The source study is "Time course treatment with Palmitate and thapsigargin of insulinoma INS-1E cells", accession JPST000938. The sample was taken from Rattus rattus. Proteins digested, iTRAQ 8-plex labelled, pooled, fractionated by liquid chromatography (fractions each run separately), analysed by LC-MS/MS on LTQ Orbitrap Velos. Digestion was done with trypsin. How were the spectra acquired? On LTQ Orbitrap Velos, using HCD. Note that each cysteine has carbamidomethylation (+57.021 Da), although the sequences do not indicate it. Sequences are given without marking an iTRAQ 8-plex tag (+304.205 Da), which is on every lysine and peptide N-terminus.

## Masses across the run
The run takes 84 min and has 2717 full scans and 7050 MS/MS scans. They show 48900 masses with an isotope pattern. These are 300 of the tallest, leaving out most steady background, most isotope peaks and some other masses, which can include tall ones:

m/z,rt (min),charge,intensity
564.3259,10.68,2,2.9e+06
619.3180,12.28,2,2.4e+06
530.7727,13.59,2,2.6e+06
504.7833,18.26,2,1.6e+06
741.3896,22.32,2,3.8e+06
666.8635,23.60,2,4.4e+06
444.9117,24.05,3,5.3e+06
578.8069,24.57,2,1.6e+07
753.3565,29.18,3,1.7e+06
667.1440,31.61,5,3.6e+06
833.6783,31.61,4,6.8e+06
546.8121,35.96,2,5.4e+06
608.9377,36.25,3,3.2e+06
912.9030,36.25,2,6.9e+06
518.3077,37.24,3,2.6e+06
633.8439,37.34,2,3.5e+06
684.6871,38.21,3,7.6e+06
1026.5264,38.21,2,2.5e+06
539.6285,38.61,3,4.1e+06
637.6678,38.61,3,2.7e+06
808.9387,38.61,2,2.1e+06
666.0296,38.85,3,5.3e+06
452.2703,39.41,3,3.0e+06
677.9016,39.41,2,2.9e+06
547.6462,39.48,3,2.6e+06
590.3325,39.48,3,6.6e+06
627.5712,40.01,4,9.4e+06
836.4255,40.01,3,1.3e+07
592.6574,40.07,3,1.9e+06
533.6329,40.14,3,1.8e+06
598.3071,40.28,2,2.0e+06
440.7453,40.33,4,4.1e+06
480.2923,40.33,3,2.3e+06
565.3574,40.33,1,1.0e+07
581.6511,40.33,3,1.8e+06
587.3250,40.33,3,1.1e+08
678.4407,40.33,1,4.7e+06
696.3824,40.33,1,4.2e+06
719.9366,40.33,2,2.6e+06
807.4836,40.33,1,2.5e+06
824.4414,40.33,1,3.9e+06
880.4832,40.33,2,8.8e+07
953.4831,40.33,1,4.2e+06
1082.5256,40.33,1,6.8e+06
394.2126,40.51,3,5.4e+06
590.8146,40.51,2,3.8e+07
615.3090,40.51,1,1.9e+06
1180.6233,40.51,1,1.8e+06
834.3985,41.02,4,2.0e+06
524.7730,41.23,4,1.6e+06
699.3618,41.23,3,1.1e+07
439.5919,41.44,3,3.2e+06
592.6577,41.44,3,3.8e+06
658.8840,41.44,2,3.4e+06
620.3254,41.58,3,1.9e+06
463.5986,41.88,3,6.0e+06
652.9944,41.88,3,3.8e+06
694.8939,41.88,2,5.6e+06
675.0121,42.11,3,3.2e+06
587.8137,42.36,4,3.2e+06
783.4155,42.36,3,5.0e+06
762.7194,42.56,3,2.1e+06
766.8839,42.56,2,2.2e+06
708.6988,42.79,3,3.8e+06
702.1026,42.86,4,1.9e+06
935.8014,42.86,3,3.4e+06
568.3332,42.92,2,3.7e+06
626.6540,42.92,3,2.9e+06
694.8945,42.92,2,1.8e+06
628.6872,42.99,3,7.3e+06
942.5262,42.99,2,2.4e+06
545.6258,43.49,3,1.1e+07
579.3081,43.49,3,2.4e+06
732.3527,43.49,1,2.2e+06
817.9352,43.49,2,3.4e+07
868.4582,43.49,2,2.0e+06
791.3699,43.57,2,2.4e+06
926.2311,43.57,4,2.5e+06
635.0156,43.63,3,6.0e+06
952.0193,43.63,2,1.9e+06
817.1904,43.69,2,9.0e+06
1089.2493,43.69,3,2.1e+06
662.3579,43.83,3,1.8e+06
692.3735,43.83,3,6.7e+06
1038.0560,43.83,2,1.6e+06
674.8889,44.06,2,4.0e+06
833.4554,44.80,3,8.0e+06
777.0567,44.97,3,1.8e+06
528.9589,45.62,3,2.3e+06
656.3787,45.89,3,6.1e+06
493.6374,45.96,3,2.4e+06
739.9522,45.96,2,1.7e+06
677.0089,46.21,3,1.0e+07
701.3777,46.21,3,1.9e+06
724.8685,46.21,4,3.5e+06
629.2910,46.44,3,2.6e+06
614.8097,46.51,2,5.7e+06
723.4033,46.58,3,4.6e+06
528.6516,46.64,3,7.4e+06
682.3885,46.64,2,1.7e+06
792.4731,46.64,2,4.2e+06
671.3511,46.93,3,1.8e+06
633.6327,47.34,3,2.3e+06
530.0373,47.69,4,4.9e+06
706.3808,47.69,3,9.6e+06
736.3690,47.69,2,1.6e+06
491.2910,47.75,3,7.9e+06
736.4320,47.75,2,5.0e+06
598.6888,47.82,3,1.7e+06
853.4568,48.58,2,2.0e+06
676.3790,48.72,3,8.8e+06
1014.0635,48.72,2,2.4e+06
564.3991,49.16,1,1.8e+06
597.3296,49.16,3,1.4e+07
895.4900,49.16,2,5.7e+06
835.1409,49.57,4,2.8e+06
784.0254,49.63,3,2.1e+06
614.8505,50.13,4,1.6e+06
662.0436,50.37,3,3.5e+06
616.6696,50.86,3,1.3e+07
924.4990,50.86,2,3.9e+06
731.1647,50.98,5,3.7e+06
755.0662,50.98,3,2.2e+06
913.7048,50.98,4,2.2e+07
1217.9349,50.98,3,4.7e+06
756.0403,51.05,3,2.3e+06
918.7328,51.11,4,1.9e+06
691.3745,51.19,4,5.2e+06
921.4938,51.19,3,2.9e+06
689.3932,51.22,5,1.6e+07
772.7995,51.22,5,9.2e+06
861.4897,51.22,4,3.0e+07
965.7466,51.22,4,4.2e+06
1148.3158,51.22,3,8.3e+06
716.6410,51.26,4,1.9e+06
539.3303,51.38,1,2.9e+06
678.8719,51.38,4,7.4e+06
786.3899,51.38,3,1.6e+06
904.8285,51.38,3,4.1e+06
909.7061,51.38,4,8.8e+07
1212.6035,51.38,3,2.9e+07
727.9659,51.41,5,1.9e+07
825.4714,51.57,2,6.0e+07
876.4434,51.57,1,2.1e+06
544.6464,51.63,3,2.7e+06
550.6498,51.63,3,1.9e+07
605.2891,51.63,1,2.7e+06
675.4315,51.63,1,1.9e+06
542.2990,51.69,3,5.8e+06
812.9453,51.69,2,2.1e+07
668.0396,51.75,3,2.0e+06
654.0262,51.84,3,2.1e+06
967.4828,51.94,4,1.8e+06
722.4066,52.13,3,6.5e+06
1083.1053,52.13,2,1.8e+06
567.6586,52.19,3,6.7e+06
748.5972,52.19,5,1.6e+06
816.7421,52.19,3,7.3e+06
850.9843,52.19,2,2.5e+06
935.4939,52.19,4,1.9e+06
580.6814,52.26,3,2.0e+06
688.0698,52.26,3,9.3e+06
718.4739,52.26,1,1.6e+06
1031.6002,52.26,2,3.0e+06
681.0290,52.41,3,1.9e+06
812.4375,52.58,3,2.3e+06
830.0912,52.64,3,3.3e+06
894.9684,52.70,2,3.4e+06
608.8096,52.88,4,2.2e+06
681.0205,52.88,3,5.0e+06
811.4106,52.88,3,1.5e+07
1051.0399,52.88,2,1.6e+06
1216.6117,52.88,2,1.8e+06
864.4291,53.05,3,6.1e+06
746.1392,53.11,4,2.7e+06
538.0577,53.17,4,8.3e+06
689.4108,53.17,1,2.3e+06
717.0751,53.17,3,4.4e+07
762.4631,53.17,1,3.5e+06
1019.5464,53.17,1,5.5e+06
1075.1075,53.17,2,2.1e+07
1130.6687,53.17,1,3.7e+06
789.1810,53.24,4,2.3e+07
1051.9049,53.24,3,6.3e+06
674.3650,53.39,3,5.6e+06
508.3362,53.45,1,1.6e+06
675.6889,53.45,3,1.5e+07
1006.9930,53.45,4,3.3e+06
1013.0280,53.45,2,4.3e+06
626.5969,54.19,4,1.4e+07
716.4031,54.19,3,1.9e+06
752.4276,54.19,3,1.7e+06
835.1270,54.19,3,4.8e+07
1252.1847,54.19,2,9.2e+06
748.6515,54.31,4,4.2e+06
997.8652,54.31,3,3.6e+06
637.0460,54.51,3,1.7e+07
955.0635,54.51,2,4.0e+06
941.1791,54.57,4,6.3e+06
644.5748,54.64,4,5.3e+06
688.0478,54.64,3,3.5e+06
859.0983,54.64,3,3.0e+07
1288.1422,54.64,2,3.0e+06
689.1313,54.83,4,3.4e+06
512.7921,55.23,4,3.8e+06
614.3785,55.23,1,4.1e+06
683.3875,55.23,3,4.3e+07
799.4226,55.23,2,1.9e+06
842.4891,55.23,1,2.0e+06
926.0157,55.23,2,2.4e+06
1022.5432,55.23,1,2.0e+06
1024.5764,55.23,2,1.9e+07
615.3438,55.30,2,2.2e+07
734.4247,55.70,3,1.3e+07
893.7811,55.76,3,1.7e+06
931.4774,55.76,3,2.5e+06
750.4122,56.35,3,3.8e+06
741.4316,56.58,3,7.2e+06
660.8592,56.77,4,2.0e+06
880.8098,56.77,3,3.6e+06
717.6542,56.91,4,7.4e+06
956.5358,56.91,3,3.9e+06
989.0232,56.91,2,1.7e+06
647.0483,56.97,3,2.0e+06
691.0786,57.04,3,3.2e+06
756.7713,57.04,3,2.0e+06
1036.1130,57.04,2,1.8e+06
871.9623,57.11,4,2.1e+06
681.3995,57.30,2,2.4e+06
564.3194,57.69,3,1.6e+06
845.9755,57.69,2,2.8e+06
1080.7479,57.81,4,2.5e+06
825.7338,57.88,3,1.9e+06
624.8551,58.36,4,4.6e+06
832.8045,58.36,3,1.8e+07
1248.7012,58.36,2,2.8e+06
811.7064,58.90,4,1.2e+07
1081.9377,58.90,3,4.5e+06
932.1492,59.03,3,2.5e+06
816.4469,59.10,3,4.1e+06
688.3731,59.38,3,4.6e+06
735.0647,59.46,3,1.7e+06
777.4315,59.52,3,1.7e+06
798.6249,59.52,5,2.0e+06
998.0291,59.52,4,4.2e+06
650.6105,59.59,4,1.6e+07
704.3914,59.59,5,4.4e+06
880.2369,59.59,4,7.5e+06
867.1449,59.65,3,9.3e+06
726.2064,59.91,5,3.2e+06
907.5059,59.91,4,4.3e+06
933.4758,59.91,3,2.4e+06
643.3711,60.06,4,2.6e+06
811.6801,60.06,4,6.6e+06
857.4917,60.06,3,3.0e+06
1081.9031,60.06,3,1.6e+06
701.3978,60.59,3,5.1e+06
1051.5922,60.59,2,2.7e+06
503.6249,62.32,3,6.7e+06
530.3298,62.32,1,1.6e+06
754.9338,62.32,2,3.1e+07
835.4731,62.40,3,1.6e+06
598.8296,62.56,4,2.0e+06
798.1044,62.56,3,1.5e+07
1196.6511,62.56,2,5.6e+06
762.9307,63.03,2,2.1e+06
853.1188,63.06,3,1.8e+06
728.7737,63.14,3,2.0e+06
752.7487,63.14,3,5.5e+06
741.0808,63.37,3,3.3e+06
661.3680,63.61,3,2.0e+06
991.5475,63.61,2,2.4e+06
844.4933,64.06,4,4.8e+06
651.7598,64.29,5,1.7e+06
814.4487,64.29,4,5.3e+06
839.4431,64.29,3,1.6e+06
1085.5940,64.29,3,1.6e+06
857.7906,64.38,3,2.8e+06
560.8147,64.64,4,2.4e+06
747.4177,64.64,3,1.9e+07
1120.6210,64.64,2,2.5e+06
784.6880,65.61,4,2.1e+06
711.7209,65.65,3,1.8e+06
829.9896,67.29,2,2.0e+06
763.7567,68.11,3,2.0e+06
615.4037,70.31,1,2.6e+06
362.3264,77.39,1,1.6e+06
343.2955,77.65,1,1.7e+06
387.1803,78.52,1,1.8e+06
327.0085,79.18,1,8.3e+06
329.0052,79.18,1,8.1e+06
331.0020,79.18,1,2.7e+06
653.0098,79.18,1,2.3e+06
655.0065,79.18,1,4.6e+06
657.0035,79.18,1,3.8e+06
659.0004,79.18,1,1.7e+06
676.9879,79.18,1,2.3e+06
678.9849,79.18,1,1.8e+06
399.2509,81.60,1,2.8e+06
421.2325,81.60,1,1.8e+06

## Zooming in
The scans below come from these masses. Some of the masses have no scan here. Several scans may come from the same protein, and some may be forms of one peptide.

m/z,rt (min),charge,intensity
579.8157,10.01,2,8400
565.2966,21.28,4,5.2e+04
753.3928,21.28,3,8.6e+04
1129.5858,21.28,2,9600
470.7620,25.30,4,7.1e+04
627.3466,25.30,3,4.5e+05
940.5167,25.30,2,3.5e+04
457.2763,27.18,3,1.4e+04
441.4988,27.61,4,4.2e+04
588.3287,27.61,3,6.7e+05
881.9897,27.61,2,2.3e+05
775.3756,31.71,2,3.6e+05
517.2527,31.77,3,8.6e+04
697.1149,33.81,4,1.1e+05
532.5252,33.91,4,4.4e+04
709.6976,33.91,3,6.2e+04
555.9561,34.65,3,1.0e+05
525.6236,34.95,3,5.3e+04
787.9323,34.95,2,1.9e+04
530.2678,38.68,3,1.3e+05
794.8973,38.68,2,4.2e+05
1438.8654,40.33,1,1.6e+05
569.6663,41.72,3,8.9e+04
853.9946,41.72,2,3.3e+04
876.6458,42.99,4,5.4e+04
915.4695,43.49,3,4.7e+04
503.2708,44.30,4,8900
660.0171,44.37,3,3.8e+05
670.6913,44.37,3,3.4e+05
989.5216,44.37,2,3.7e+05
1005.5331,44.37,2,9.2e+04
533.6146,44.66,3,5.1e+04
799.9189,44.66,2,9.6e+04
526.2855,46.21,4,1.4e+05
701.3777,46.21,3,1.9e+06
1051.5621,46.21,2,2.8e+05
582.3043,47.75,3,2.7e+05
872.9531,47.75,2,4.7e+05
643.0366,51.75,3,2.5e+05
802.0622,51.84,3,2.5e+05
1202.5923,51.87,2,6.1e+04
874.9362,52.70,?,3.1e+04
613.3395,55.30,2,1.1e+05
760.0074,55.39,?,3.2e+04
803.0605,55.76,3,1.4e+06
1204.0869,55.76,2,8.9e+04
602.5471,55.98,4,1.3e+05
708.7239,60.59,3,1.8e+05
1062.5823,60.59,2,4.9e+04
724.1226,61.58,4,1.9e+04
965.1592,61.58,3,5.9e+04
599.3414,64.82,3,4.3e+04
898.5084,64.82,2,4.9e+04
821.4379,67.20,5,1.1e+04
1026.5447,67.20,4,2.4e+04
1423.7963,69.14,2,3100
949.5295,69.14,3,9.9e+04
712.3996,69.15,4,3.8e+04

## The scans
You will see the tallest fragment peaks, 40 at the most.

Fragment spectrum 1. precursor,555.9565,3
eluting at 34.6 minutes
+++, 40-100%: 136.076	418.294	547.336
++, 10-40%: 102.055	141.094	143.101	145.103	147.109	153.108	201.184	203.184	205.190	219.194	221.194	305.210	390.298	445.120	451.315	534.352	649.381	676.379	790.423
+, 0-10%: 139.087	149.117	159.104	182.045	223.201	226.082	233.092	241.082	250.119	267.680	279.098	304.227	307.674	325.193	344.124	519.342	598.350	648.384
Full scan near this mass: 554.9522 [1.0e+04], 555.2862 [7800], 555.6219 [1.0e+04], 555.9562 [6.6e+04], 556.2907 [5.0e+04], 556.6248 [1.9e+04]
Ranked matches: {"LEENYDM(+15.99)K": "99%"}
Labelled peaks: 451.315 -> y1, 598.350 -> y2, 418.294 -> b1, 547.336 -> b2, 676.379 -> b3, 790.423 -> b4, 534.352 -> y2-CH4SO, 649.381 -> y3-CH4SO, 390.298 -> a1, 519.342 -> a2, 648.384 -> a3, 279.098 -> internal-YD, 102.055 -> immonium E, 136.076 -> immonium Y, 305.210 -> cleaved tag

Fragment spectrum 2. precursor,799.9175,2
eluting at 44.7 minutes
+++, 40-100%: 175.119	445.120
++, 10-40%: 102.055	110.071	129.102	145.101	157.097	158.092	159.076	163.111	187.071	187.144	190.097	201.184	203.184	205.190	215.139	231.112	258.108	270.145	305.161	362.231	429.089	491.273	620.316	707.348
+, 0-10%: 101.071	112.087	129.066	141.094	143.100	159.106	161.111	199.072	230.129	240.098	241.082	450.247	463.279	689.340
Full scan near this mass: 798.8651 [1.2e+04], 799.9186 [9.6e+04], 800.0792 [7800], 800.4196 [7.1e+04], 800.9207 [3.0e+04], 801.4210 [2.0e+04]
Ranked matches: {"GEESVTLEQFR": "99%"}
Labelled peaks: 175.119 -> y1, 450.247 -> y3, 362.231 -> b1, 491.273 -> b2, 620.316 -> b3, 707.348 -> b4, 158.092 -> y1-NH3, 305.161 -> y2-NH3, 689.340 -> b4-H2O, 463.279 -> a2, 101.071 -> immonium Q, 102.055 -> immonium E, 112.087 -> immonium R-NH3

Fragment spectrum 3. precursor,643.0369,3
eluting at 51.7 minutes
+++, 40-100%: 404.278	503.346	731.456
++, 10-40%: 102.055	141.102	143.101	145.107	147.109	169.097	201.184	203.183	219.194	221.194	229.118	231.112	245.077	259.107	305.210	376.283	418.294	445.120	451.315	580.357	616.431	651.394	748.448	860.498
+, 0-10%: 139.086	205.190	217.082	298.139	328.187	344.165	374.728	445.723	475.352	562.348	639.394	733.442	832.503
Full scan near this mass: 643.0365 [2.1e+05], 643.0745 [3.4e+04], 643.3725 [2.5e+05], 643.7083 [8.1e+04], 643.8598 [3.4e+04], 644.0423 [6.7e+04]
Ranked matches: {"VVLDEFTAPAEK": "99%"}
Labelled peaks: 451.315 -> y1, 580.357 -> y2, 651.394 -> y3, 748.448 -> y4, 374.728 -> y4++, 404.278 -> b1, 503.346 -> b2, 616.431 -> b3, 731.456 -> b4, 860.498 -> b5, 562.348 -> y2-H2O, 376.283 -> a1, 475.352 -> a2, 832.503 -> a5, 141.102 -> internal-AP-CO, 169.097 -> internal-AP, 217.082 -> internal-DE-CO, 229.118 -> internal-LD, 245.077 -> internal-DE, 298.139 -> internal-PAE, 328.187 -> internal-VLD, 102.055 -> immonium E, 305.210 -> cleaved tag

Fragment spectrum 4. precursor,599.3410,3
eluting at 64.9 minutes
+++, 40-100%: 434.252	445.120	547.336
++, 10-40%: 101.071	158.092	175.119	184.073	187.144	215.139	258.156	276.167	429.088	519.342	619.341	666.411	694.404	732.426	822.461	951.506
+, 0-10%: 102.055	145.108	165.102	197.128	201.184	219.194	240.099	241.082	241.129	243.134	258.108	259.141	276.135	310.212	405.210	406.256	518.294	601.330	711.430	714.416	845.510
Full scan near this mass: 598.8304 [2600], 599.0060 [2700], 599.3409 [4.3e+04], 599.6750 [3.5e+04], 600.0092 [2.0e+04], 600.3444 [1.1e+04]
Ranked matches: {"ELFQELLTLETR": "99%"}
Labelled peaks: 175.119 -> y1, 276.167 -> y2, 405.210 -> y3, 518.294 -> y4, 619.341 -> y5, 732.426 -> y6, 845.510 -> y7, 434.252 -> b1, 547.336 -> b2, 694.404 -> b3, 822.461 -> b4, 951.506 -> b5, 158.092 -> y1-NH3, 258.156 -> y2-H2O, 259.141 -> y2-NH3, 601.330 -> y5-H2O, 714.416 -> y6-H2O, 406.256 -> a1, 519.342 -> a2, 666.411 -> a3, 187.144 -> internal-LT-CO, 197.128 -> internal-LT-H2O, 215.139 -> internal-LT, 240.099 -> internal-QE-H2O, 243.134 -> internal-EL, 258.108 -> internal-QE, 276.135 -> internal-FQ, 101.071 -> immonium Q, 102.055 -> immonium E

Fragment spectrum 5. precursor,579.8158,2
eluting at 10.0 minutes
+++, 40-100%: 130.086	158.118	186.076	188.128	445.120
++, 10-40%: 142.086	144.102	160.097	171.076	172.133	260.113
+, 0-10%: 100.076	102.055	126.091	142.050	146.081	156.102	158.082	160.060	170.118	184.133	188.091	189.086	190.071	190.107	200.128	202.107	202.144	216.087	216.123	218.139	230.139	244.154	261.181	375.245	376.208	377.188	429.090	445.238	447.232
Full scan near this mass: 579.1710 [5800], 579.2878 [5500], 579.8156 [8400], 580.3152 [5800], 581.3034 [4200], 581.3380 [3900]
Ranked matches: no peptide assigned

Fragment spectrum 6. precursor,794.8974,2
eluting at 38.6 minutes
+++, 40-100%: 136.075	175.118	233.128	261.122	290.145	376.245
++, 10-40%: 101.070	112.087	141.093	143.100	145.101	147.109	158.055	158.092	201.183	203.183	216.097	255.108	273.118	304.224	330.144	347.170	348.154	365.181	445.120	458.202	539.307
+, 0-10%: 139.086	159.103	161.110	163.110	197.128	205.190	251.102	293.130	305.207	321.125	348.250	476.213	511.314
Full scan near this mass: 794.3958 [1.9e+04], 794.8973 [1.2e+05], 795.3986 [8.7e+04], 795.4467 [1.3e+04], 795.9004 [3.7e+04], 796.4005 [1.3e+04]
Ranked matches: {"AYPYSQIGDDR": "90%"}
Labelled peaks: 175.118 -> y1, 290.145 -> y2, 376.245 -> b1, 539.307 -> b2, 158.092 -> y1-NH3, 273.118 -> y2-NH3, 348.250 -> a1, 511.314 -> a2, 330.144 -> internal-PYS-H2O, 348.154 -> internal-PYS, 476.213 -> internal-PYSQ, 101.070 -> immonium Q, 112.087 -> immonium R-NH3, 136.075 -> immonium Y

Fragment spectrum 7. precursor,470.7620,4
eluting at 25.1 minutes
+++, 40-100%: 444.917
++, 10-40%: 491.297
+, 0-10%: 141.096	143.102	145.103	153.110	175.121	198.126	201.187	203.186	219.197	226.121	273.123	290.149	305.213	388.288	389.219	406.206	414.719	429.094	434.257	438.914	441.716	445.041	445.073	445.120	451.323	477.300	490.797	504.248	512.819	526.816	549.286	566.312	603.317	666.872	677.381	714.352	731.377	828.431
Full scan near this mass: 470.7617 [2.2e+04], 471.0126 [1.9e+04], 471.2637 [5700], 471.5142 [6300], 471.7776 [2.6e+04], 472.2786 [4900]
Ranked matches: {"EDKAPQVDVDR": "99%"}
Labelled peaks: 175.121 -> y1, 290.149 -> y2, 389.219 -> y3, 504.248 -> y4, 603.317 -> y5, 731.377 -> y6, 828.431 -> y7, 414.719 -> y7++, 434.257 -> b1, 549.286 -> b2, 491.297 -> b3++, 526.816 -> b4++, 273.123 -> y2-NH3, 714.352 -> y6-NH3, 406.206 -> y7-NH3++, 305.213 -> cleaved tag

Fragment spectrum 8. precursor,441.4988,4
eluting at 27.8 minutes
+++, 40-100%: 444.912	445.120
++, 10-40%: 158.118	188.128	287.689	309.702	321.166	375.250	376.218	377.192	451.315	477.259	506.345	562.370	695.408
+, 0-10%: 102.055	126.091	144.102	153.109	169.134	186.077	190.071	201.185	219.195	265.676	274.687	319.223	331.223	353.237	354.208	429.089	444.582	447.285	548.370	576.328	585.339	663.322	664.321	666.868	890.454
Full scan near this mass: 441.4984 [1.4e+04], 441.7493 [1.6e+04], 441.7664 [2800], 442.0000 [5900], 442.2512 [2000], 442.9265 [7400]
Ranked matches: {"AAEAQDPVEPK": "90%"}
Labelled peaks: 451.315 -> y1, 548.370 -> y2, 274.687 -> y2++, 447.285 -> b2, 576.328 -> b3, 890.454 -> b6, 102.055 -> immonium E

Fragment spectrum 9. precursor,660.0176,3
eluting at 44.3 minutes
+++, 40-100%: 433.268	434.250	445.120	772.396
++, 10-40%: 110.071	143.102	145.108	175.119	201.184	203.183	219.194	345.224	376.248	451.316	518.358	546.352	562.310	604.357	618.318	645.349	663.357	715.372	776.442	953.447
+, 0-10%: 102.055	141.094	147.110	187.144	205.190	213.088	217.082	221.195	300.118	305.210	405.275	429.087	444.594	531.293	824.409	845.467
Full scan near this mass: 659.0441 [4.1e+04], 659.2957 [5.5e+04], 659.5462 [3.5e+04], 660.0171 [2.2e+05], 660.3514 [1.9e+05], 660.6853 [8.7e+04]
Ranked matches: {"EQTISETLGPSGEAVR": "99%"}
Labelled peaks: 175.119 -> y1, 345.224 -> y3, 531.293 -> y5, 618.318 -> y6, 715.372 -> y7, 772.396 -> y8, 434.250 -> b1, 562.310 -> b2, 663.357 -> b3, 776.442 -> b4, 645.349 -> b3-H2O, 845.467 -> b5-H2O, 102.055 -> immonium E, 305.210 -> cleaved tag

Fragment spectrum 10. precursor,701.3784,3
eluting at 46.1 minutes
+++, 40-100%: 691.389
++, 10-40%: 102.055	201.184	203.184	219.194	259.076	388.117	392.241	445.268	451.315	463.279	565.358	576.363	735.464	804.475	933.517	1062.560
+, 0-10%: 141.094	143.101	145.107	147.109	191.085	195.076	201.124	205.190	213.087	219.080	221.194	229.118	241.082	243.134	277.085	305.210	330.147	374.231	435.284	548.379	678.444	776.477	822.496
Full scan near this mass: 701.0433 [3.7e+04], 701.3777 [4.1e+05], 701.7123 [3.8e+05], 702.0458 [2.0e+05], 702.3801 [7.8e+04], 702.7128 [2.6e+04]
Ranked matches: {"SAIDLEEM(+15.99)ASGLNK": "99%"}
Labelled peaks: 451.315 -> y1, 565.358 -> y2, 678.444 -> y3, 735.464 -> y4, 822.496 -> y5, 392.241 -> b1, 463.279 -> b2, 576.363 -> b3, 691.389 -> b4, 804.475 -> b5, 933.517 -> b6, 1062.560 -> b7, 445.268 -> b2-H2O, 435.284 -> a2, 776.477 -> a5, 191.085 -> internal-M(+15.99)A-CO, 201.124 -> internal-ID-CO, 219.080 -> internal-M(+15.99)A, 229.118 -> internal-ID, 243.134 -> internal-LE, 259.076 -> internal-EM(+15.99)-H2O, 277.085 -> internal-EM(+15.99), 102.055 -> immonium E, 305.210 -> cleaved tag

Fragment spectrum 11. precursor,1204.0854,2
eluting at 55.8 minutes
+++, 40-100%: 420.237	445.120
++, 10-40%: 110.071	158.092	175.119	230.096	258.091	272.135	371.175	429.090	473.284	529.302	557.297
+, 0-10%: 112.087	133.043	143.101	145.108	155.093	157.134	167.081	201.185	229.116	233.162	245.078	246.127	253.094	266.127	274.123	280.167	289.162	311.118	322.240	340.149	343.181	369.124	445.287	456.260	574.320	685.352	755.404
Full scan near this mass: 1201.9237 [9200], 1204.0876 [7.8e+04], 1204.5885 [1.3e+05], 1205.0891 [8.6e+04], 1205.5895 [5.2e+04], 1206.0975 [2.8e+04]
Ranked matches: {"DHQPCIIFM(+15.99)DEIDAIGGR": "90%"}
Labelled peaks: 175.119 -> y1, 289.162 -> y3, 473.284 -> y5, 420.237 -> b1, 557.297 -> b2, 685.352 -> b3, 158.092 -> y1-NH3, 272.135 -> y3-NH3, 456.260 -> y5-NH3, 529.302 -> a2, 371.175 -> internal-PCI, 110.071 -> immonium H, 112.087 -> immonium R-NH3, 133.043 -> immonium C(cam)

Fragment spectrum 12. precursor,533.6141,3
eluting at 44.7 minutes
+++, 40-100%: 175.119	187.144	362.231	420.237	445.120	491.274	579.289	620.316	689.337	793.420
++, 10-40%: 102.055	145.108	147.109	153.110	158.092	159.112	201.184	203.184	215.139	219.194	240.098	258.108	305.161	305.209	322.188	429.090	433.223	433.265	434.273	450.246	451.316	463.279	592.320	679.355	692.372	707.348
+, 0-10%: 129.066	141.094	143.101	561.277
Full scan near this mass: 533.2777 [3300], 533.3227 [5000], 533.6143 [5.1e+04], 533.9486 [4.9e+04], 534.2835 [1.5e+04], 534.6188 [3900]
The same neutral mass as scan 2, at another charge and at about the same time. Shared peaks include that scan's b1, b2, b3, b4, y1 and y3.
Ranked matches: {"GEESVTLEQFR": "99%"}
Labelled peaks: 175.119 -> y1, 322.188 -> y2, 450.246 -> y3, 579.289 -> y4, 692.372 -> y5, 793.420 -> y6, 362.231 -> b1, 491.274 -> b2, 620.316 -> b3, 707.348 -> b4, 158.092 -> y1-NH3, 305.161 -> y2-NH3, 433.223 -> y3-NH3, 561.277 -> y4-H2O, 689.337 -> b4-H2O, 463.279 -> a2, 592.320 -> a3, 679.355 -> a4, 187.144 -> internal-TL-CO, 215.139 -> internal-TL, 240.098 -> internal-EQ-H2O, 258.108 -> internal-EQ, 102.055 -> immonium E, 305.209 -> cleaved tag

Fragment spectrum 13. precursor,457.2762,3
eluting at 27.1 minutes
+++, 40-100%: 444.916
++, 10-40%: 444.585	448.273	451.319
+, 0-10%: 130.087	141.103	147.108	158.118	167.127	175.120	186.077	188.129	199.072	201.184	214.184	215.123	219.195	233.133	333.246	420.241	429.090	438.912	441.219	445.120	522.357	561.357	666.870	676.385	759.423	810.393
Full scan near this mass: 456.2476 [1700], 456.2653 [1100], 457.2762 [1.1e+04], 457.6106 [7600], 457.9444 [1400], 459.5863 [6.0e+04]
Ranked matches: unassigned

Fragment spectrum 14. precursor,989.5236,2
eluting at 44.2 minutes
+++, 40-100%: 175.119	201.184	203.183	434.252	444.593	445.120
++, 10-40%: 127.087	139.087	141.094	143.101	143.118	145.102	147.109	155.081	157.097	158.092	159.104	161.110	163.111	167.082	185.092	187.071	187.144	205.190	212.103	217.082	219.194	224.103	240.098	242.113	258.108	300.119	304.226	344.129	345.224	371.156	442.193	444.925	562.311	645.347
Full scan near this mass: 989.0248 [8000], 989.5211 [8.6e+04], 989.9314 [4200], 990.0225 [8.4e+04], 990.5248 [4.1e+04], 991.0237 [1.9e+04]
The same neutral mass as scan 9, at another charge and at about the same time. Shared peaks include scan 9's b1, b2, y1 and y3.
Ranked matches: {"EQTISETLGPSGEAVR": "90%"}
Labelled peaks: 175.119 -> y1, 345.224 -> y3, 434.252 -> b1, 562.311 -> b2, 158.092 -> y1-NH3, 645.347 -> b3-H2O, 224.103 -> internal-GPS-H2O, 240.098 -> internal-GEA-H2O, 242.113 -> internal-GPS, 258.108 -> internal-GEA, 371.156 -> internal-PSGE, 442.193 -> internal-PSGEA

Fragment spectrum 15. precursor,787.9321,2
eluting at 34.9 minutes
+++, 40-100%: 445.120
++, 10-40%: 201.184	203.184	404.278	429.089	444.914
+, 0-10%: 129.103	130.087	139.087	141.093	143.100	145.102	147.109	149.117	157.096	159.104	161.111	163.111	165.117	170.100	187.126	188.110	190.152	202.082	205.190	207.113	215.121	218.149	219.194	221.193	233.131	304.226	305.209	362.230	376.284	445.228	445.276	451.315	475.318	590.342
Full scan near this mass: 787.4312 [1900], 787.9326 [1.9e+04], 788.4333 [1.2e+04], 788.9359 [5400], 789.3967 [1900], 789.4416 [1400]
Ranked matches: {"VADNSFDAK": "90%"}
Labelled peaks: 451.315 -> y1, 404.278 -> b1, 475.318 -> b2, 590.342 -> b3, 376.284 -> a1, 305.209 -> cleaved tag

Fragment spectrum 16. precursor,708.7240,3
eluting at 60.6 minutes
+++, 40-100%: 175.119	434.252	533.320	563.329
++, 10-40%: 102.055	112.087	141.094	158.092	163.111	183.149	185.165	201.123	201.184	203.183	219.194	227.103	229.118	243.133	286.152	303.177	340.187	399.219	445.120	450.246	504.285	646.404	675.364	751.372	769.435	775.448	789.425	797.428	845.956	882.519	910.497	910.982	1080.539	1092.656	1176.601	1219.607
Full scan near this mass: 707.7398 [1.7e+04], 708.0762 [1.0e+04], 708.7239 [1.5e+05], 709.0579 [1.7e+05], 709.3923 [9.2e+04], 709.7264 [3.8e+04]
Ranked matches: {"EVIELPLTNPELFQR, carrying a sodium ion in place of a proton (+21.982 Da) at an undetermined site": "90%"}
Labelled peaks: 175.119 -> y1, 303.177 -> y2, 450.246 -> y3, 563.329 -> y4, 789.425 -> y6, 845.956 -> y14++, 434.252 -> b1, 533.320 -> b2, 646.404 -> b3, 797.428 -> b4, 158.092 -> y1-NH3, 286.152 -> y2-NH3, 769.435 -> a4, 227.103 -> internal-PE, 243.133 -> internal-EL, 340.187 -> internal-PEL, 102.055 -> immonium E, 112.087 -> immonium R-NH3

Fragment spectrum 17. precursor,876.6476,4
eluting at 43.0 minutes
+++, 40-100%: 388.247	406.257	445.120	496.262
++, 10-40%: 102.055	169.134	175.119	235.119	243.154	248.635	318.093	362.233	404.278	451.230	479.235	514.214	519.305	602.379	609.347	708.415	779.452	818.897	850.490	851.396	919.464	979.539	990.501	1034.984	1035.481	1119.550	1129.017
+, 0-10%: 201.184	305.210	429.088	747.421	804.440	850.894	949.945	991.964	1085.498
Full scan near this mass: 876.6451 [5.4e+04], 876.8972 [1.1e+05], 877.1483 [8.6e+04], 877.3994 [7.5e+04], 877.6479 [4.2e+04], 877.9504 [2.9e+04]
Ranked matches: {"TPVSDDAESTSM(+15.99)FDM(+15.99)RCEEEAAVLPHSR": "99%"}
Labelled peaks: 175.119 -> y1, 496.262 -> y4, 248.635 -> y4++, 609.347 -> y5, 708.415 -> y6, 779.452 -> y7, 850.490 -> y8, 979.539 -> y9, 850.894 -> y14++, 406.257 -> b1, 602.379 -> b3, 804.440 -> b5, 919.464 -> b6, 990.501 -> b7, 1119.550 -> b8, 479.235 -> y4-NH3, 818.897 -> y14-CH4SO++, 235.119 -> internal-PH, 318.093 -> internal-SDD, 514.214 -> internal-PVSDD, 102.055 -> immonium E, 305.210 -> cleaved tag, 851.396 -> y14++ isotope

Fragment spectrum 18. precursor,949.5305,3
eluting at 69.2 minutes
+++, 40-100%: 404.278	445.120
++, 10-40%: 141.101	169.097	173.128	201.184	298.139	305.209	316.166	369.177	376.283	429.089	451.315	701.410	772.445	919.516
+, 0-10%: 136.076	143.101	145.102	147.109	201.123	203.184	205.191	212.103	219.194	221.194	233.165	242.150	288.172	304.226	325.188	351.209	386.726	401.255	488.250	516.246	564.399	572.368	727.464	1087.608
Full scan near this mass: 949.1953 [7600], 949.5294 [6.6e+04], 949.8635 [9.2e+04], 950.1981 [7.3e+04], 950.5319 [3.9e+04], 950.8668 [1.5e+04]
Ranked matches: {"VPAEAFPAFLQTVSLEDYLK": "90%"}
Labelled peaks: 451.315 -> y1, 564.399 -> y2, 727.464 -> y3, 404.278 -> b1, 572.368 -> b3, 701.410 -> b4, 772.445 -> b5, 919.516 -> b6, 1087.608 -> b8, 376.283 -> a1, 141.101 -> internal-PA-CO, 169.097 -> internal-PA, 173.128 -> internal-TV-CO, 201.123 -> internal-TV, 242.150 -> internal-LQ, 298.139 -> internal-PAE, 316.166 -> internal-AFP, 369.177 -> internal-PAEA, 516.246 -> internal-PAEAF, 136.076 -> immonium Y, 305.209 -> cleaved tag

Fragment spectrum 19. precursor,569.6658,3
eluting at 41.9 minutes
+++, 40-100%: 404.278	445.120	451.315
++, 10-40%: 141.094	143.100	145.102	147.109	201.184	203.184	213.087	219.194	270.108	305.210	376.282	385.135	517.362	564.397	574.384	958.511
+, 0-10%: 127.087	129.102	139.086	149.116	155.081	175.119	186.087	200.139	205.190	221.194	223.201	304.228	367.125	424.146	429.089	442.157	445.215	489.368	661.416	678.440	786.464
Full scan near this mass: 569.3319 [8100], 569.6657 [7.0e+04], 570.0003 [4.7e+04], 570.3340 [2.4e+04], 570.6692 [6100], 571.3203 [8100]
Ranked matches: {"VLGPDGDANLK": "99%"}
Labelled peaks: 451.315 -> y1, 564.397 -> y2, 678.440 -> y3, 404.278 -> b1, 517.362 -> b2, 574.384 -> b3, 786.464 -> b5, 958.511 -> b7, 661.416 -> y3-NH3, 376.282 -> a1, 489.368 -> a2, 127.087 -> internal-GP-CO, 155.081 -> internal-GP, 186.087 -> internal-AN, 213.087 -> internal-PD, 270.108 -> internal-GPD, 385.135 -> internal-PDGD, 305.210 -> cleaved tag

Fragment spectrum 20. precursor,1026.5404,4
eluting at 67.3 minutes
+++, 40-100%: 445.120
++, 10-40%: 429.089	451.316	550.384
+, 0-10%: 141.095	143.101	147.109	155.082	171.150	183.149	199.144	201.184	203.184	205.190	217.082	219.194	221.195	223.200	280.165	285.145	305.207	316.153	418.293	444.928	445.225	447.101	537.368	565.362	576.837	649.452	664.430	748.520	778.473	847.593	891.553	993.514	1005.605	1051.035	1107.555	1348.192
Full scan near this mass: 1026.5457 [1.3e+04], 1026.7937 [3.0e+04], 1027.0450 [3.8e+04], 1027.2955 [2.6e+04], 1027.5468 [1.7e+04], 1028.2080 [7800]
Ranked matches: {"LFVGGLNFNTDEQALEDHFSSFGPISEVVVVK": "90%"}
Labelled peaks: 451.316 -> y1, 550.384 -> y2, 649.452 -> y3, 748.520 -> y4, 847.593 -> y5, 418.293 -> b1, 565.362 -> b2, 664.430 -> b3, 778.473 -> b5, 891.553 -> b6, 1005.605 -> b7, 537.368 -> a2, 316.153 -> internal-SEV, 305.207 -> cleaved tag

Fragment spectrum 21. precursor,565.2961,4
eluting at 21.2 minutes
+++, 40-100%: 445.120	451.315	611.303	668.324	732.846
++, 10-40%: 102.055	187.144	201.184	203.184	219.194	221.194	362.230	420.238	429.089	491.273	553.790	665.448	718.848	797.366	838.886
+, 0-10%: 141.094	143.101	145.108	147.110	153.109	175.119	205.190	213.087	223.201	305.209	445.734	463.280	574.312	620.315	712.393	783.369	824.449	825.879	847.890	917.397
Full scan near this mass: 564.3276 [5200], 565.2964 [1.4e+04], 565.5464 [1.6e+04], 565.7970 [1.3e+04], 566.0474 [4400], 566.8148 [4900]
Ranked matches: {"GETSGRVDDNEETIK": "99%"}
Labelled peaks: 451.315 -> y1, 665.448 -> y3, 362.230 -> b1, 491.273 -> b2, 553.790 -> b8++, 611.303 -> b9++, 668.324 -> b10++, 732.846 -> b11++, 797.366 -> b12++, 847.890 -> b13++, 574.312 -> b3-H2O, 838.886 -> b13-H2O++, 463.280 -> a2, 102.055 -> immonium E, 305.209 -> cleaved tag

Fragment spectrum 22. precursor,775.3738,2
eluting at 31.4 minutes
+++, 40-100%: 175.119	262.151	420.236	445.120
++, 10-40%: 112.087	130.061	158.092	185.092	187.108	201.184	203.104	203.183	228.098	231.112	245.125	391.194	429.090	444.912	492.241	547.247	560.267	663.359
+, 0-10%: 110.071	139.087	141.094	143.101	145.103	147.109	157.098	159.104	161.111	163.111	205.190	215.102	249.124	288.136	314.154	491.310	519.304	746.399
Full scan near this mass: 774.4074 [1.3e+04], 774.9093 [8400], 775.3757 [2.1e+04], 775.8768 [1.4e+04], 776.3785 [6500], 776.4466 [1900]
Ranked matches: {"DVSGM(+15.99)FTTESR": "99%"}
Labelled peaks: 175.119 -> y1, 262.151 -> y2, 391.194 -> y3, 492.241 -> y4, 420.236 -> b1, 519.304 -> b2, 663.359 -> b4, 158.092 -> y1-NH3, 245.125 -> y2-NH3, 746.399 -> b5-CH4SO, 491.310 -> a2, 185.092 -> internal-TT-H2O, 187.108 -> internal-VS, 203.104 -> internal-TT, 231.112 -> internal-FT-H2O, 249.124 -> internal-FT, 112.087 -> immonium R-NH3

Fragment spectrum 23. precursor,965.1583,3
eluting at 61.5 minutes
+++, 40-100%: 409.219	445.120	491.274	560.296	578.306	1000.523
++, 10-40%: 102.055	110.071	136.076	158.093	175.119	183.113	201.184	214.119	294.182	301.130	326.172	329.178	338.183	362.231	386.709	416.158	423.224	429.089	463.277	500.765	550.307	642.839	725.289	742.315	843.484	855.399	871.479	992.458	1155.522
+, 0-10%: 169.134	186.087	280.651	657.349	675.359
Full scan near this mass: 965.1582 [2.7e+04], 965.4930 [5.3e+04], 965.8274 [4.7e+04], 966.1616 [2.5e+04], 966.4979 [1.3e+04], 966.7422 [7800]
Ranked matches: {"GESPPVEVNAILLDYHLW(+31.99)DYAR": "90%"}
Labelled peaks: 175.119 -> y1, 409.219 -> y3, 742.315 -> y5, 855.399 -> y6, 992.458 -> y7, 1155.522 -> y8, 362.231 -> b1, 491.274 -> b2, 578.306 -> b3, 675.359 -> b4, 871.479 -> b6, 1000.523 -> b7, 158.093 -> y1-NH3, 725.289 -> y5-NH3, 560.296 -> b3-H2O, 657.349 -> b4-H2O, 463.277 -> a2, 550.307 -> a3, 843.484 -> a6, 186.087 -> internal-NA, 214.119 -> internal-VN, 294.182 -> internal-PPV, 301.130 -> internal-YH, 326.172 -> internal-PVE, 416.158 -> internal-DYH, 423.224 -> internal-PPVE, 102.055 -> immonium E, 110.071 -> immonium H, 136.076 -> immonium Y

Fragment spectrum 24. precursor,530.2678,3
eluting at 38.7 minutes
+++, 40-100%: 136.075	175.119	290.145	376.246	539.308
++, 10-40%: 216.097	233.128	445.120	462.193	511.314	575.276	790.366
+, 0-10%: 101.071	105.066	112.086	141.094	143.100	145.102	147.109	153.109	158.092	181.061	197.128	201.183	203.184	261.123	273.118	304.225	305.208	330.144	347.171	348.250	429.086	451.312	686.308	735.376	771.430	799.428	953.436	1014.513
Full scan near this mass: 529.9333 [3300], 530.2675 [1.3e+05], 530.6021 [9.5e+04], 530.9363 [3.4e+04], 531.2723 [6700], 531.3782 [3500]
Same neutral mass as scan 6, at another charge and at about the same time. The peaks in common include that scan's b1, b2, y1 and y2.
Ranked matches: {"AYPYSQIGDDR": "99%"}
Labelled peaks: 175.119 -> y1, 290.145 -> y2, 462.193 -> y4, 575.276 -> y5, 790.366 -> y7, 953.436 -> y8, 376.246 -> b1, 539.308 -> b2, 799.428 -> b4, 1014.513 -> b6, 158.092 -> y1-NH3, 273.118 -> y2-NH3, 686.308 -> y6-NH3, 348.250 -> a1, 511.314 -> a2, 771.430 -> a4, 216.097 -> internal-SQ, 233.128 -> internal-YP-CO, 261.123 -> internal-YP, 101.071 -> immonium Q, 112.086 -> immonium R-NH3, 136.075 -> immonium Y, 305.208 -> cleaved tag

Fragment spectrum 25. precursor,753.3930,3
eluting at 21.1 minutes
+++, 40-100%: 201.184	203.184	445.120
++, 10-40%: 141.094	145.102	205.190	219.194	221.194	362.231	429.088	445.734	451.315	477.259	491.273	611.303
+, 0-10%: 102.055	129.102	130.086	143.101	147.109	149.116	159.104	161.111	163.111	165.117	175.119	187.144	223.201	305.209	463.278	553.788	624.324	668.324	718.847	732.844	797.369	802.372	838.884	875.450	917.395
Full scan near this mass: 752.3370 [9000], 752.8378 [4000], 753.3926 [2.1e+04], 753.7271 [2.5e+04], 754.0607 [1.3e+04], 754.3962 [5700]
Same neutral mass as scan 21, at another charge and at about the same time. The peaks in common include that scan's b1, b2, b8++, b9++, b10++, b11++, b12++ and y1.
Ranked matches: {"GETSGRVDDNEETIK": "99%"}
Labelled peaks: 451.315 -> y1, 362.231 -> b1, 491.273 -> b2, 553.788 -> b8++, 611.303 -> b9++, 668.324 -> b10++, 732.844 -> b11++, 797.369 -> b12++, 875.450 -> b6-NH3, 838.884 -> b13-H2O++, 463.278 -> a2, 102.055 -> immonium E, 305.209 -> cleaved tag

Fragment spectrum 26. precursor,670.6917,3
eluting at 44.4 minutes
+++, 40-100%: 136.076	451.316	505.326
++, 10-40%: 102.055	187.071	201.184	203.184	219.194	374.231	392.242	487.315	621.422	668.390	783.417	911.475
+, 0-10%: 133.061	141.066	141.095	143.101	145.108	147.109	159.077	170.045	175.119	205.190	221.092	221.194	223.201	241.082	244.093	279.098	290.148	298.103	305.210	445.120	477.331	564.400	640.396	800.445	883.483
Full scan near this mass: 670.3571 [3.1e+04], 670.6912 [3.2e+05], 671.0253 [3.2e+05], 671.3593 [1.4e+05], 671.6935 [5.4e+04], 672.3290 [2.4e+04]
Ranked matches: {"SLYDQYGEEGLK": "99%"}
Labelled peaks: 451.316 -> y1, 564.400 -> y2, 621.422 -> y3, 392.242 -> b1, 505.326 -> b2, 668.390 -> b3, 783.417 -> b4, 911.475 -> b5, 487.315 -> b2-H2O, 477.331 -> a2, 640.396 -> a3, 883.483 -> a5, 159.077 -> internal-GE-CO, 187.071 -> internal-GE, 221.092 -> internal-YG, 244.093 -> internal-DQ, 279.098 -> internal-YD, 102.055 -> immonium E, 136.076 -> immonium Y, 305.210 -> cleaved tag

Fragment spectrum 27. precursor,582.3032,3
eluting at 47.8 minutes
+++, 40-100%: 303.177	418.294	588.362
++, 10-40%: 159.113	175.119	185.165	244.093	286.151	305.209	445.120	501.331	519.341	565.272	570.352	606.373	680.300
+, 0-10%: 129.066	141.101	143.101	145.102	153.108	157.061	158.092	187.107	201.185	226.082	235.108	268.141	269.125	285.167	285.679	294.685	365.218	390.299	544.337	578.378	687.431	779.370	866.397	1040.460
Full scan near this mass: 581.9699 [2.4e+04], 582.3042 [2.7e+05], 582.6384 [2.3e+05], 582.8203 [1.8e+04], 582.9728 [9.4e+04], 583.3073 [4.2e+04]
Ranked matches: {"LTSVSSSVDFDQR": "99%"}
Labelled peaks: 175.119 -> y1, 303.177 -> y2, 565.272 -> y4, 680.300 -> y5, 779.370 -> y6, 866.397 -> y7, 1040.460 -> y9, 418.294 -> b1, 519.341 -> b2, 606.373 -> b3, 158.092 -> y1-NH3, 285.167 -> y2-H2O, 286.151 -> y2-NH3, 501.331 -> b2-H2O, 588.362 -> b3-H2O, 687.431 -> b4-H2O, 390.299 -> a1, 578.378 -> a3, 159.113 -> internal-SV-CO, 187.107 -> internal-SV, 244.093 -> internal-DQ, 305.209 -> cleaved tag

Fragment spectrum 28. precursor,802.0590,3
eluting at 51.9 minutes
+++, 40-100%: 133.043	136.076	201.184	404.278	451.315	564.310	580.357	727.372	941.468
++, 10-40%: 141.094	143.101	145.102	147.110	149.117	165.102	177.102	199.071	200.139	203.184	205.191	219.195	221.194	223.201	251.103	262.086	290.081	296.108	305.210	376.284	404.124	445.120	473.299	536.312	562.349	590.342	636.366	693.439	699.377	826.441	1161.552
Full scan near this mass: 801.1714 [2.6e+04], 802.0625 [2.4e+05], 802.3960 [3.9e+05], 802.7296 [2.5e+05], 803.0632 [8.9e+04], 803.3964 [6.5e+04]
Ranked matches: {"VCYVDYGFCENIEK": "99%"}
Labelled peaks: 451.315 -> y1, 580.357 -> y2, 693.439 -> y3, 404.278 -> b1, 564.310 -> b2, 727.372 -> b3, 826.441 -> b4, 941.468 -> b5, 1161.552 -> b7, 562.349 -> y2-H2O, 376.284 -> a1, 536.312 -> a2, 699.377 -> a3, 262.086 -> internal-CE-CO, 290.081 -> internal-CE, 404.124 -> internal-CEN, 133.043 -> immonium C(cam), 136.076 -> immonium Y, 305.210 -> cleaved tag

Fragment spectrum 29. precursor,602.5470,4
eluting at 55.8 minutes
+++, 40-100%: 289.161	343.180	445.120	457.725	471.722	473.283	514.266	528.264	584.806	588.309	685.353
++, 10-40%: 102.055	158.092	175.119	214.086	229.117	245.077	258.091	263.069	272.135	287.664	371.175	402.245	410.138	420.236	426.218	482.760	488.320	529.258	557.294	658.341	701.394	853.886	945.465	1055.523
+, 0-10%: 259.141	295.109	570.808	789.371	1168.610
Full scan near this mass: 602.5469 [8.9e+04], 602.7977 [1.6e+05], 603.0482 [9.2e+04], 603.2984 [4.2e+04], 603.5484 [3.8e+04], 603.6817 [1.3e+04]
The same neutral mass as scan 11, at another charge and at about the same time. Shared peaks include scan 11's b1, b2, b3, y1, y3 and y5.
Ranked matches: {"DHQPCIIFM(+15.99)DEIDAIGGR": "99%"}
Labelled peaks: 175.119 -> y1, 289.161 -> y3, 402.245 -> y4, 473.283 -> y5, 588.309 -> y6, 701.394 -> y7, 945.465 -> y9, 420.236 -> b1, 557.294 -> b2, 685.353 -> b3, 343.180 -> b3++, 471.722 -> b5++, 1055.523 -> b6, 528.264 -> b6++, 1168.610 -> b7, 584.806 -> b7++, 658.341 -> b8++, 789.371 -> b10++, 853.886 -> b11++, 158.092 -> y1-NH3, 272.135 -> y3-NH3, 229.117 -> internal-ID, 245.077 -> internal-DE, 258.091 -> internal-PC, 263.069 -> internal-M(+15.99)D, 295.109 -> internal-FM(+15.99), 371.175 -> internal-PCI, 410.138 -> internal-FM(+15.99)D, 102.055 -> immonium E

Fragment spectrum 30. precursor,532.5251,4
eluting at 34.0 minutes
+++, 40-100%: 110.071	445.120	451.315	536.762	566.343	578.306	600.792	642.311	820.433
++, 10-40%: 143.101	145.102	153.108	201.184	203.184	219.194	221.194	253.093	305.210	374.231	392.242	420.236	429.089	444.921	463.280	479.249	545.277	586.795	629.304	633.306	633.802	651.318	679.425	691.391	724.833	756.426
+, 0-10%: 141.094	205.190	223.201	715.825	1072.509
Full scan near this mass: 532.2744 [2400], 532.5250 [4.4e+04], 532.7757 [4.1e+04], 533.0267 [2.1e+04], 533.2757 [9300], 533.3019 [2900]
Ranked matches: {"SADLEHDQTM(+15.99)LDK": "99%"}
Labelled peaks: 451.315 -> y1, 566.343 -> y2, 679.425 -> y3, 392.242 -> b1, 463.280 -> b2, 578.306 -> b3, 691.391 -> b4, 820.433 -> b5, 479.249 -> b6++, 1072.509 -> b7, 536.762 -> b7++, 600.792 -> b8++, 651.318 -> b9++, 724.833 -> b10++, 642.311 -> b9-H2O++, 715.825 -> b10-H2O++, 253.093 -> internal-HD, 110.071 -> immonium H, 305.210 -> cleaved tag

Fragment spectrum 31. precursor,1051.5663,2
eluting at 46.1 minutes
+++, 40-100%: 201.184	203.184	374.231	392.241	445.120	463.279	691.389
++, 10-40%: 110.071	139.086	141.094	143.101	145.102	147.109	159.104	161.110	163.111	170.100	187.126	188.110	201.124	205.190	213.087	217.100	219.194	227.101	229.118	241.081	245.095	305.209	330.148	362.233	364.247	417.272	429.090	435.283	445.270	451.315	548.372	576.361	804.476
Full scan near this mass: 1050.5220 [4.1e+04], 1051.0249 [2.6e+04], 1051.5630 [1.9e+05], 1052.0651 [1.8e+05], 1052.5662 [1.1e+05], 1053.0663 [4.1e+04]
The same neutral mass as scan 10, in a different charge state and at about the same time. Recurring here: that scan's b1, b2, b3, b4, b5 and y1.
Ranked matches: {"SAIDLEEM(+15.99)ASGLNK": "90%"}
Labelled peaks: 451.315 -> y1, 392.241 -> b1, 463.279 -> b2, 576.361 -> b3, 691.389 -> b4, 804.476 -> b5, 445.270 -> b2-H2O, 364.247 -> a1, 435.283 -> a2, 548.372 -> a3, 305.209 -> cleaved tag

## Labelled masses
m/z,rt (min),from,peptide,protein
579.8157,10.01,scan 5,unassigned,-
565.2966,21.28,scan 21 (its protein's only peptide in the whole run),GETSGRVDDNEETIK,Ak1 (rests on one peptide)
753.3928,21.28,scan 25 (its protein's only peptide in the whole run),GETSGRVDDNEETIK,Ak1 (rests on one peptide)
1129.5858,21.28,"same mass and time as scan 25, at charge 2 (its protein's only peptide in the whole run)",GETSGRVDDNEETIK,Ak1 (rests on one peptide)
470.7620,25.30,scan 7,EDKAPQVDVDR,Gars1
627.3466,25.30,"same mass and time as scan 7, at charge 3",EDKAPQVDVDR,Gars1
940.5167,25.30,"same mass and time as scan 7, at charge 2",EDKAPQVDVDR,Gars1
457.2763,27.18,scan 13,unassigned,-
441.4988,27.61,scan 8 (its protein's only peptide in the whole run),AAEAQDPVEPK,Tdg (rests on one peptide)
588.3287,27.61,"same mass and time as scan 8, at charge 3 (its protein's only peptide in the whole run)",AAEAQDPVEPK,Tdg (rests on one peptide)
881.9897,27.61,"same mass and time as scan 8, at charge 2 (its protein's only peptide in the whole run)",AAEAQDPVEPK,Tdg (rests on one peptide)
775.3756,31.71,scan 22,DVSGM(+15.99)FTTESR,Cpsf1
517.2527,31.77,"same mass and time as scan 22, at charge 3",DVSGM(+15.99)FTTESR,Cpsf1
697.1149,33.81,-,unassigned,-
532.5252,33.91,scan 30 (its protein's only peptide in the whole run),SADLEHDQTM(+15.99)LDK,Clasp1 (rests on one peptide)
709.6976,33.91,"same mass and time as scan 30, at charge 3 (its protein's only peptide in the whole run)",SADLEHDQTM(+15.99)LDK,Clasp1 (rests on one peptide)
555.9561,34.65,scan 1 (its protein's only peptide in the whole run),LEENYDM(+15.99)K,Serpinb6a (rests on one peptide)
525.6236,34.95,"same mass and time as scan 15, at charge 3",VADNSFDAK,Nolc1
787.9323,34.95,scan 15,VADNSFDAK,Nolc1
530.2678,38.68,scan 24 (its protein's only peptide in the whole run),AYPYSQIGDDR,Cebpz (rests on one peptide)
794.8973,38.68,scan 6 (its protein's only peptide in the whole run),AYPYSQIGDDR,Cebpz (rests on one peptide)
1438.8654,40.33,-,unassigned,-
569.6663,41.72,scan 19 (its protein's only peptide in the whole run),VLGPDGDANLK,Serping1 (rests on one peptide)
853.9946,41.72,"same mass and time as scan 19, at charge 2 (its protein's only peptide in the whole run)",VLGPDGDANLK,Serping1 (rests on one peptide)
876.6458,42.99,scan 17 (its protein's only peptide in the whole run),TPVSDDAESTSM(+15.99)FDM(+15.99)RCEEEAAVLPHSR,Limch1 (rests on one peptide)
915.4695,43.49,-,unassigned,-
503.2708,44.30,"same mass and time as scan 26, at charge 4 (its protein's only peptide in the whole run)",SLYDQYGEEGLK,Dnajb5 (rests on one peptide)
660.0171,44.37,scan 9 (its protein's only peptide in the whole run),EQTISETLGPSGEAVR,Fam83h (rests on one peptide)
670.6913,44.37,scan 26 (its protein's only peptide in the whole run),SLYDQYGEEGLK,Dnajb5 (rests on one peptide)
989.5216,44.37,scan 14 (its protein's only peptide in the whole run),EQTISETLGPSGEAVR,Fam83h (rests on one peptide)
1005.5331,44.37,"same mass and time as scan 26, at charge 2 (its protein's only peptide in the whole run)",SLYDQYGEEGLK,Dnajb5 (rests on one peptide)
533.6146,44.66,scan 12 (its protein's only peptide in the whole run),GEESVTLEQFR,Zzef1 (rests on one peptide)
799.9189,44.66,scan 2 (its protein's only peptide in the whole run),GEESVTLEQFR,Zzef1 (rests on one peptide)
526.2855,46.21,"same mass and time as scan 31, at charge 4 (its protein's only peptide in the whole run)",SAIDLEEM(+15.99)ASGLNK,Srp54 (rests on one peptide)
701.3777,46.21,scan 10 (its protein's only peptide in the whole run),SAIDLEEM(+15.99)ASGLNK,Srp54 (rests on one peptide)
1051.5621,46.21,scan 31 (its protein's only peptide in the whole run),SAIDLEEM(+15.99)ASGLNK,Srp54 (rests on one peptide)
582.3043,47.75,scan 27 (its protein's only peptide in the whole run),LTSVSSSVDFDQR,Tmem63b (rests on one peptide)
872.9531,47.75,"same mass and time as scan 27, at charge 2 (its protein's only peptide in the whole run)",LTSVSSSVDFDQR,Tmem63b (rests on one peptide)
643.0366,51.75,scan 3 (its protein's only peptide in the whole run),VVLDEFTAPAEK,N4bp1 (rests on one peptide)
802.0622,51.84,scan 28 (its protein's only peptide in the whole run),VCYVDYGFCENIEK,Tdrd7 (rests on one peptide)
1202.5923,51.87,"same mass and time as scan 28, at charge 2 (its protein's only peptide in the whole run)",VCYVDYGFCENIEK,Tdrd7 (rests on one peptide)
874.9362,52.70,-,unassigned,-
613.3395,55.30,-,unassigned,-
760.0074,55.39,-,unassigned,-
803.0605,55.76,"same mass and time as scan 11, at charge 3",DHQPCIIFM(+15.99)DEIDAIGGR,Psmc6
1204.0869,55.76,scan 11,DHQPCIIFM(+15.99)DEIDAIGGR,Psmc6
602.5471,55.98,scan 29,DHQPCIIFM(+15.99)DEIDAIGGR,Psmc6
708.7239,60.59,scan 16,"EVIELPLTNPELFQR plus a sodium ion in place of a proton (+21.982 Da), site not determined",Psmc6
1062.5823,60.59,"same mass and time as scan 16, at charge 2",EVIELPLTNPELFQR + a sodium ion in place of a proton (+21.982 Da) (site open),Psmc6
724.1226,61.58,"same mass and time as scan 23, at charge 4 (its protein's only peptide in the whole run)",GESPPVEVNAILLDYHLW(+31.99)DYAR,Qng1 (rests on one peptide)
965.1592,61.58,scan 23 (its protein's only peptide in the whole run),GESPPVEVNAILLDYHLW(+31.99)DYAR,Qng1 (rests on one peptide)
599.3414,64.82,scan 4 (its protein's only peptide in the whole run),ELFQELLTLETR,Diras1 (rests on one peptide)
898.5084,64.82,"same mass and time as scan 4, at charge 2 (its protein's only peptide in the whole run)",ELFQELLTLETR,Diras1 (rests on one peptide)
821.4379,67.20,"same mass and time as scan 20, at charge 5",LFVGGLNFNTDEQALEDHFSSFGPISEVVVVK,Rbm3
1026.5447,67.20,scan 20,LFVGGLNFNTDEQALEDHFSSFGPISEVVVVK,Rbm3
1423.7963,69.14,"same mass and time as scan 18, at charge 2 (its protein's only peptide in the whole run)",VPAEAFPAFLQTVSLEDYLK,Ndufaf6 (rests on one peptide)
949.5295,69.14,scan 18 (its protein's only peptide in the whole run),VPAEAFPAFLQTVSLEDYLK,Ndufaf6 (rests on one peptide)
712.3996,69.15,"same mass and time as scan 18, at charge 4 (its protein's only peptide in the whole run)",VPAEAFPAFLQTVSLEDYLK,Ndufaf6 (rests on one peptide)

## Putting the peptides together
- Scans 11, 16 and 29: 2 peptides of 26S proteasome regulatory subunit 10B (Psmc6, A6KDZ6, Rattus norvegicus). These scans cover residues 161-175 and 238-255 of its 403 residues.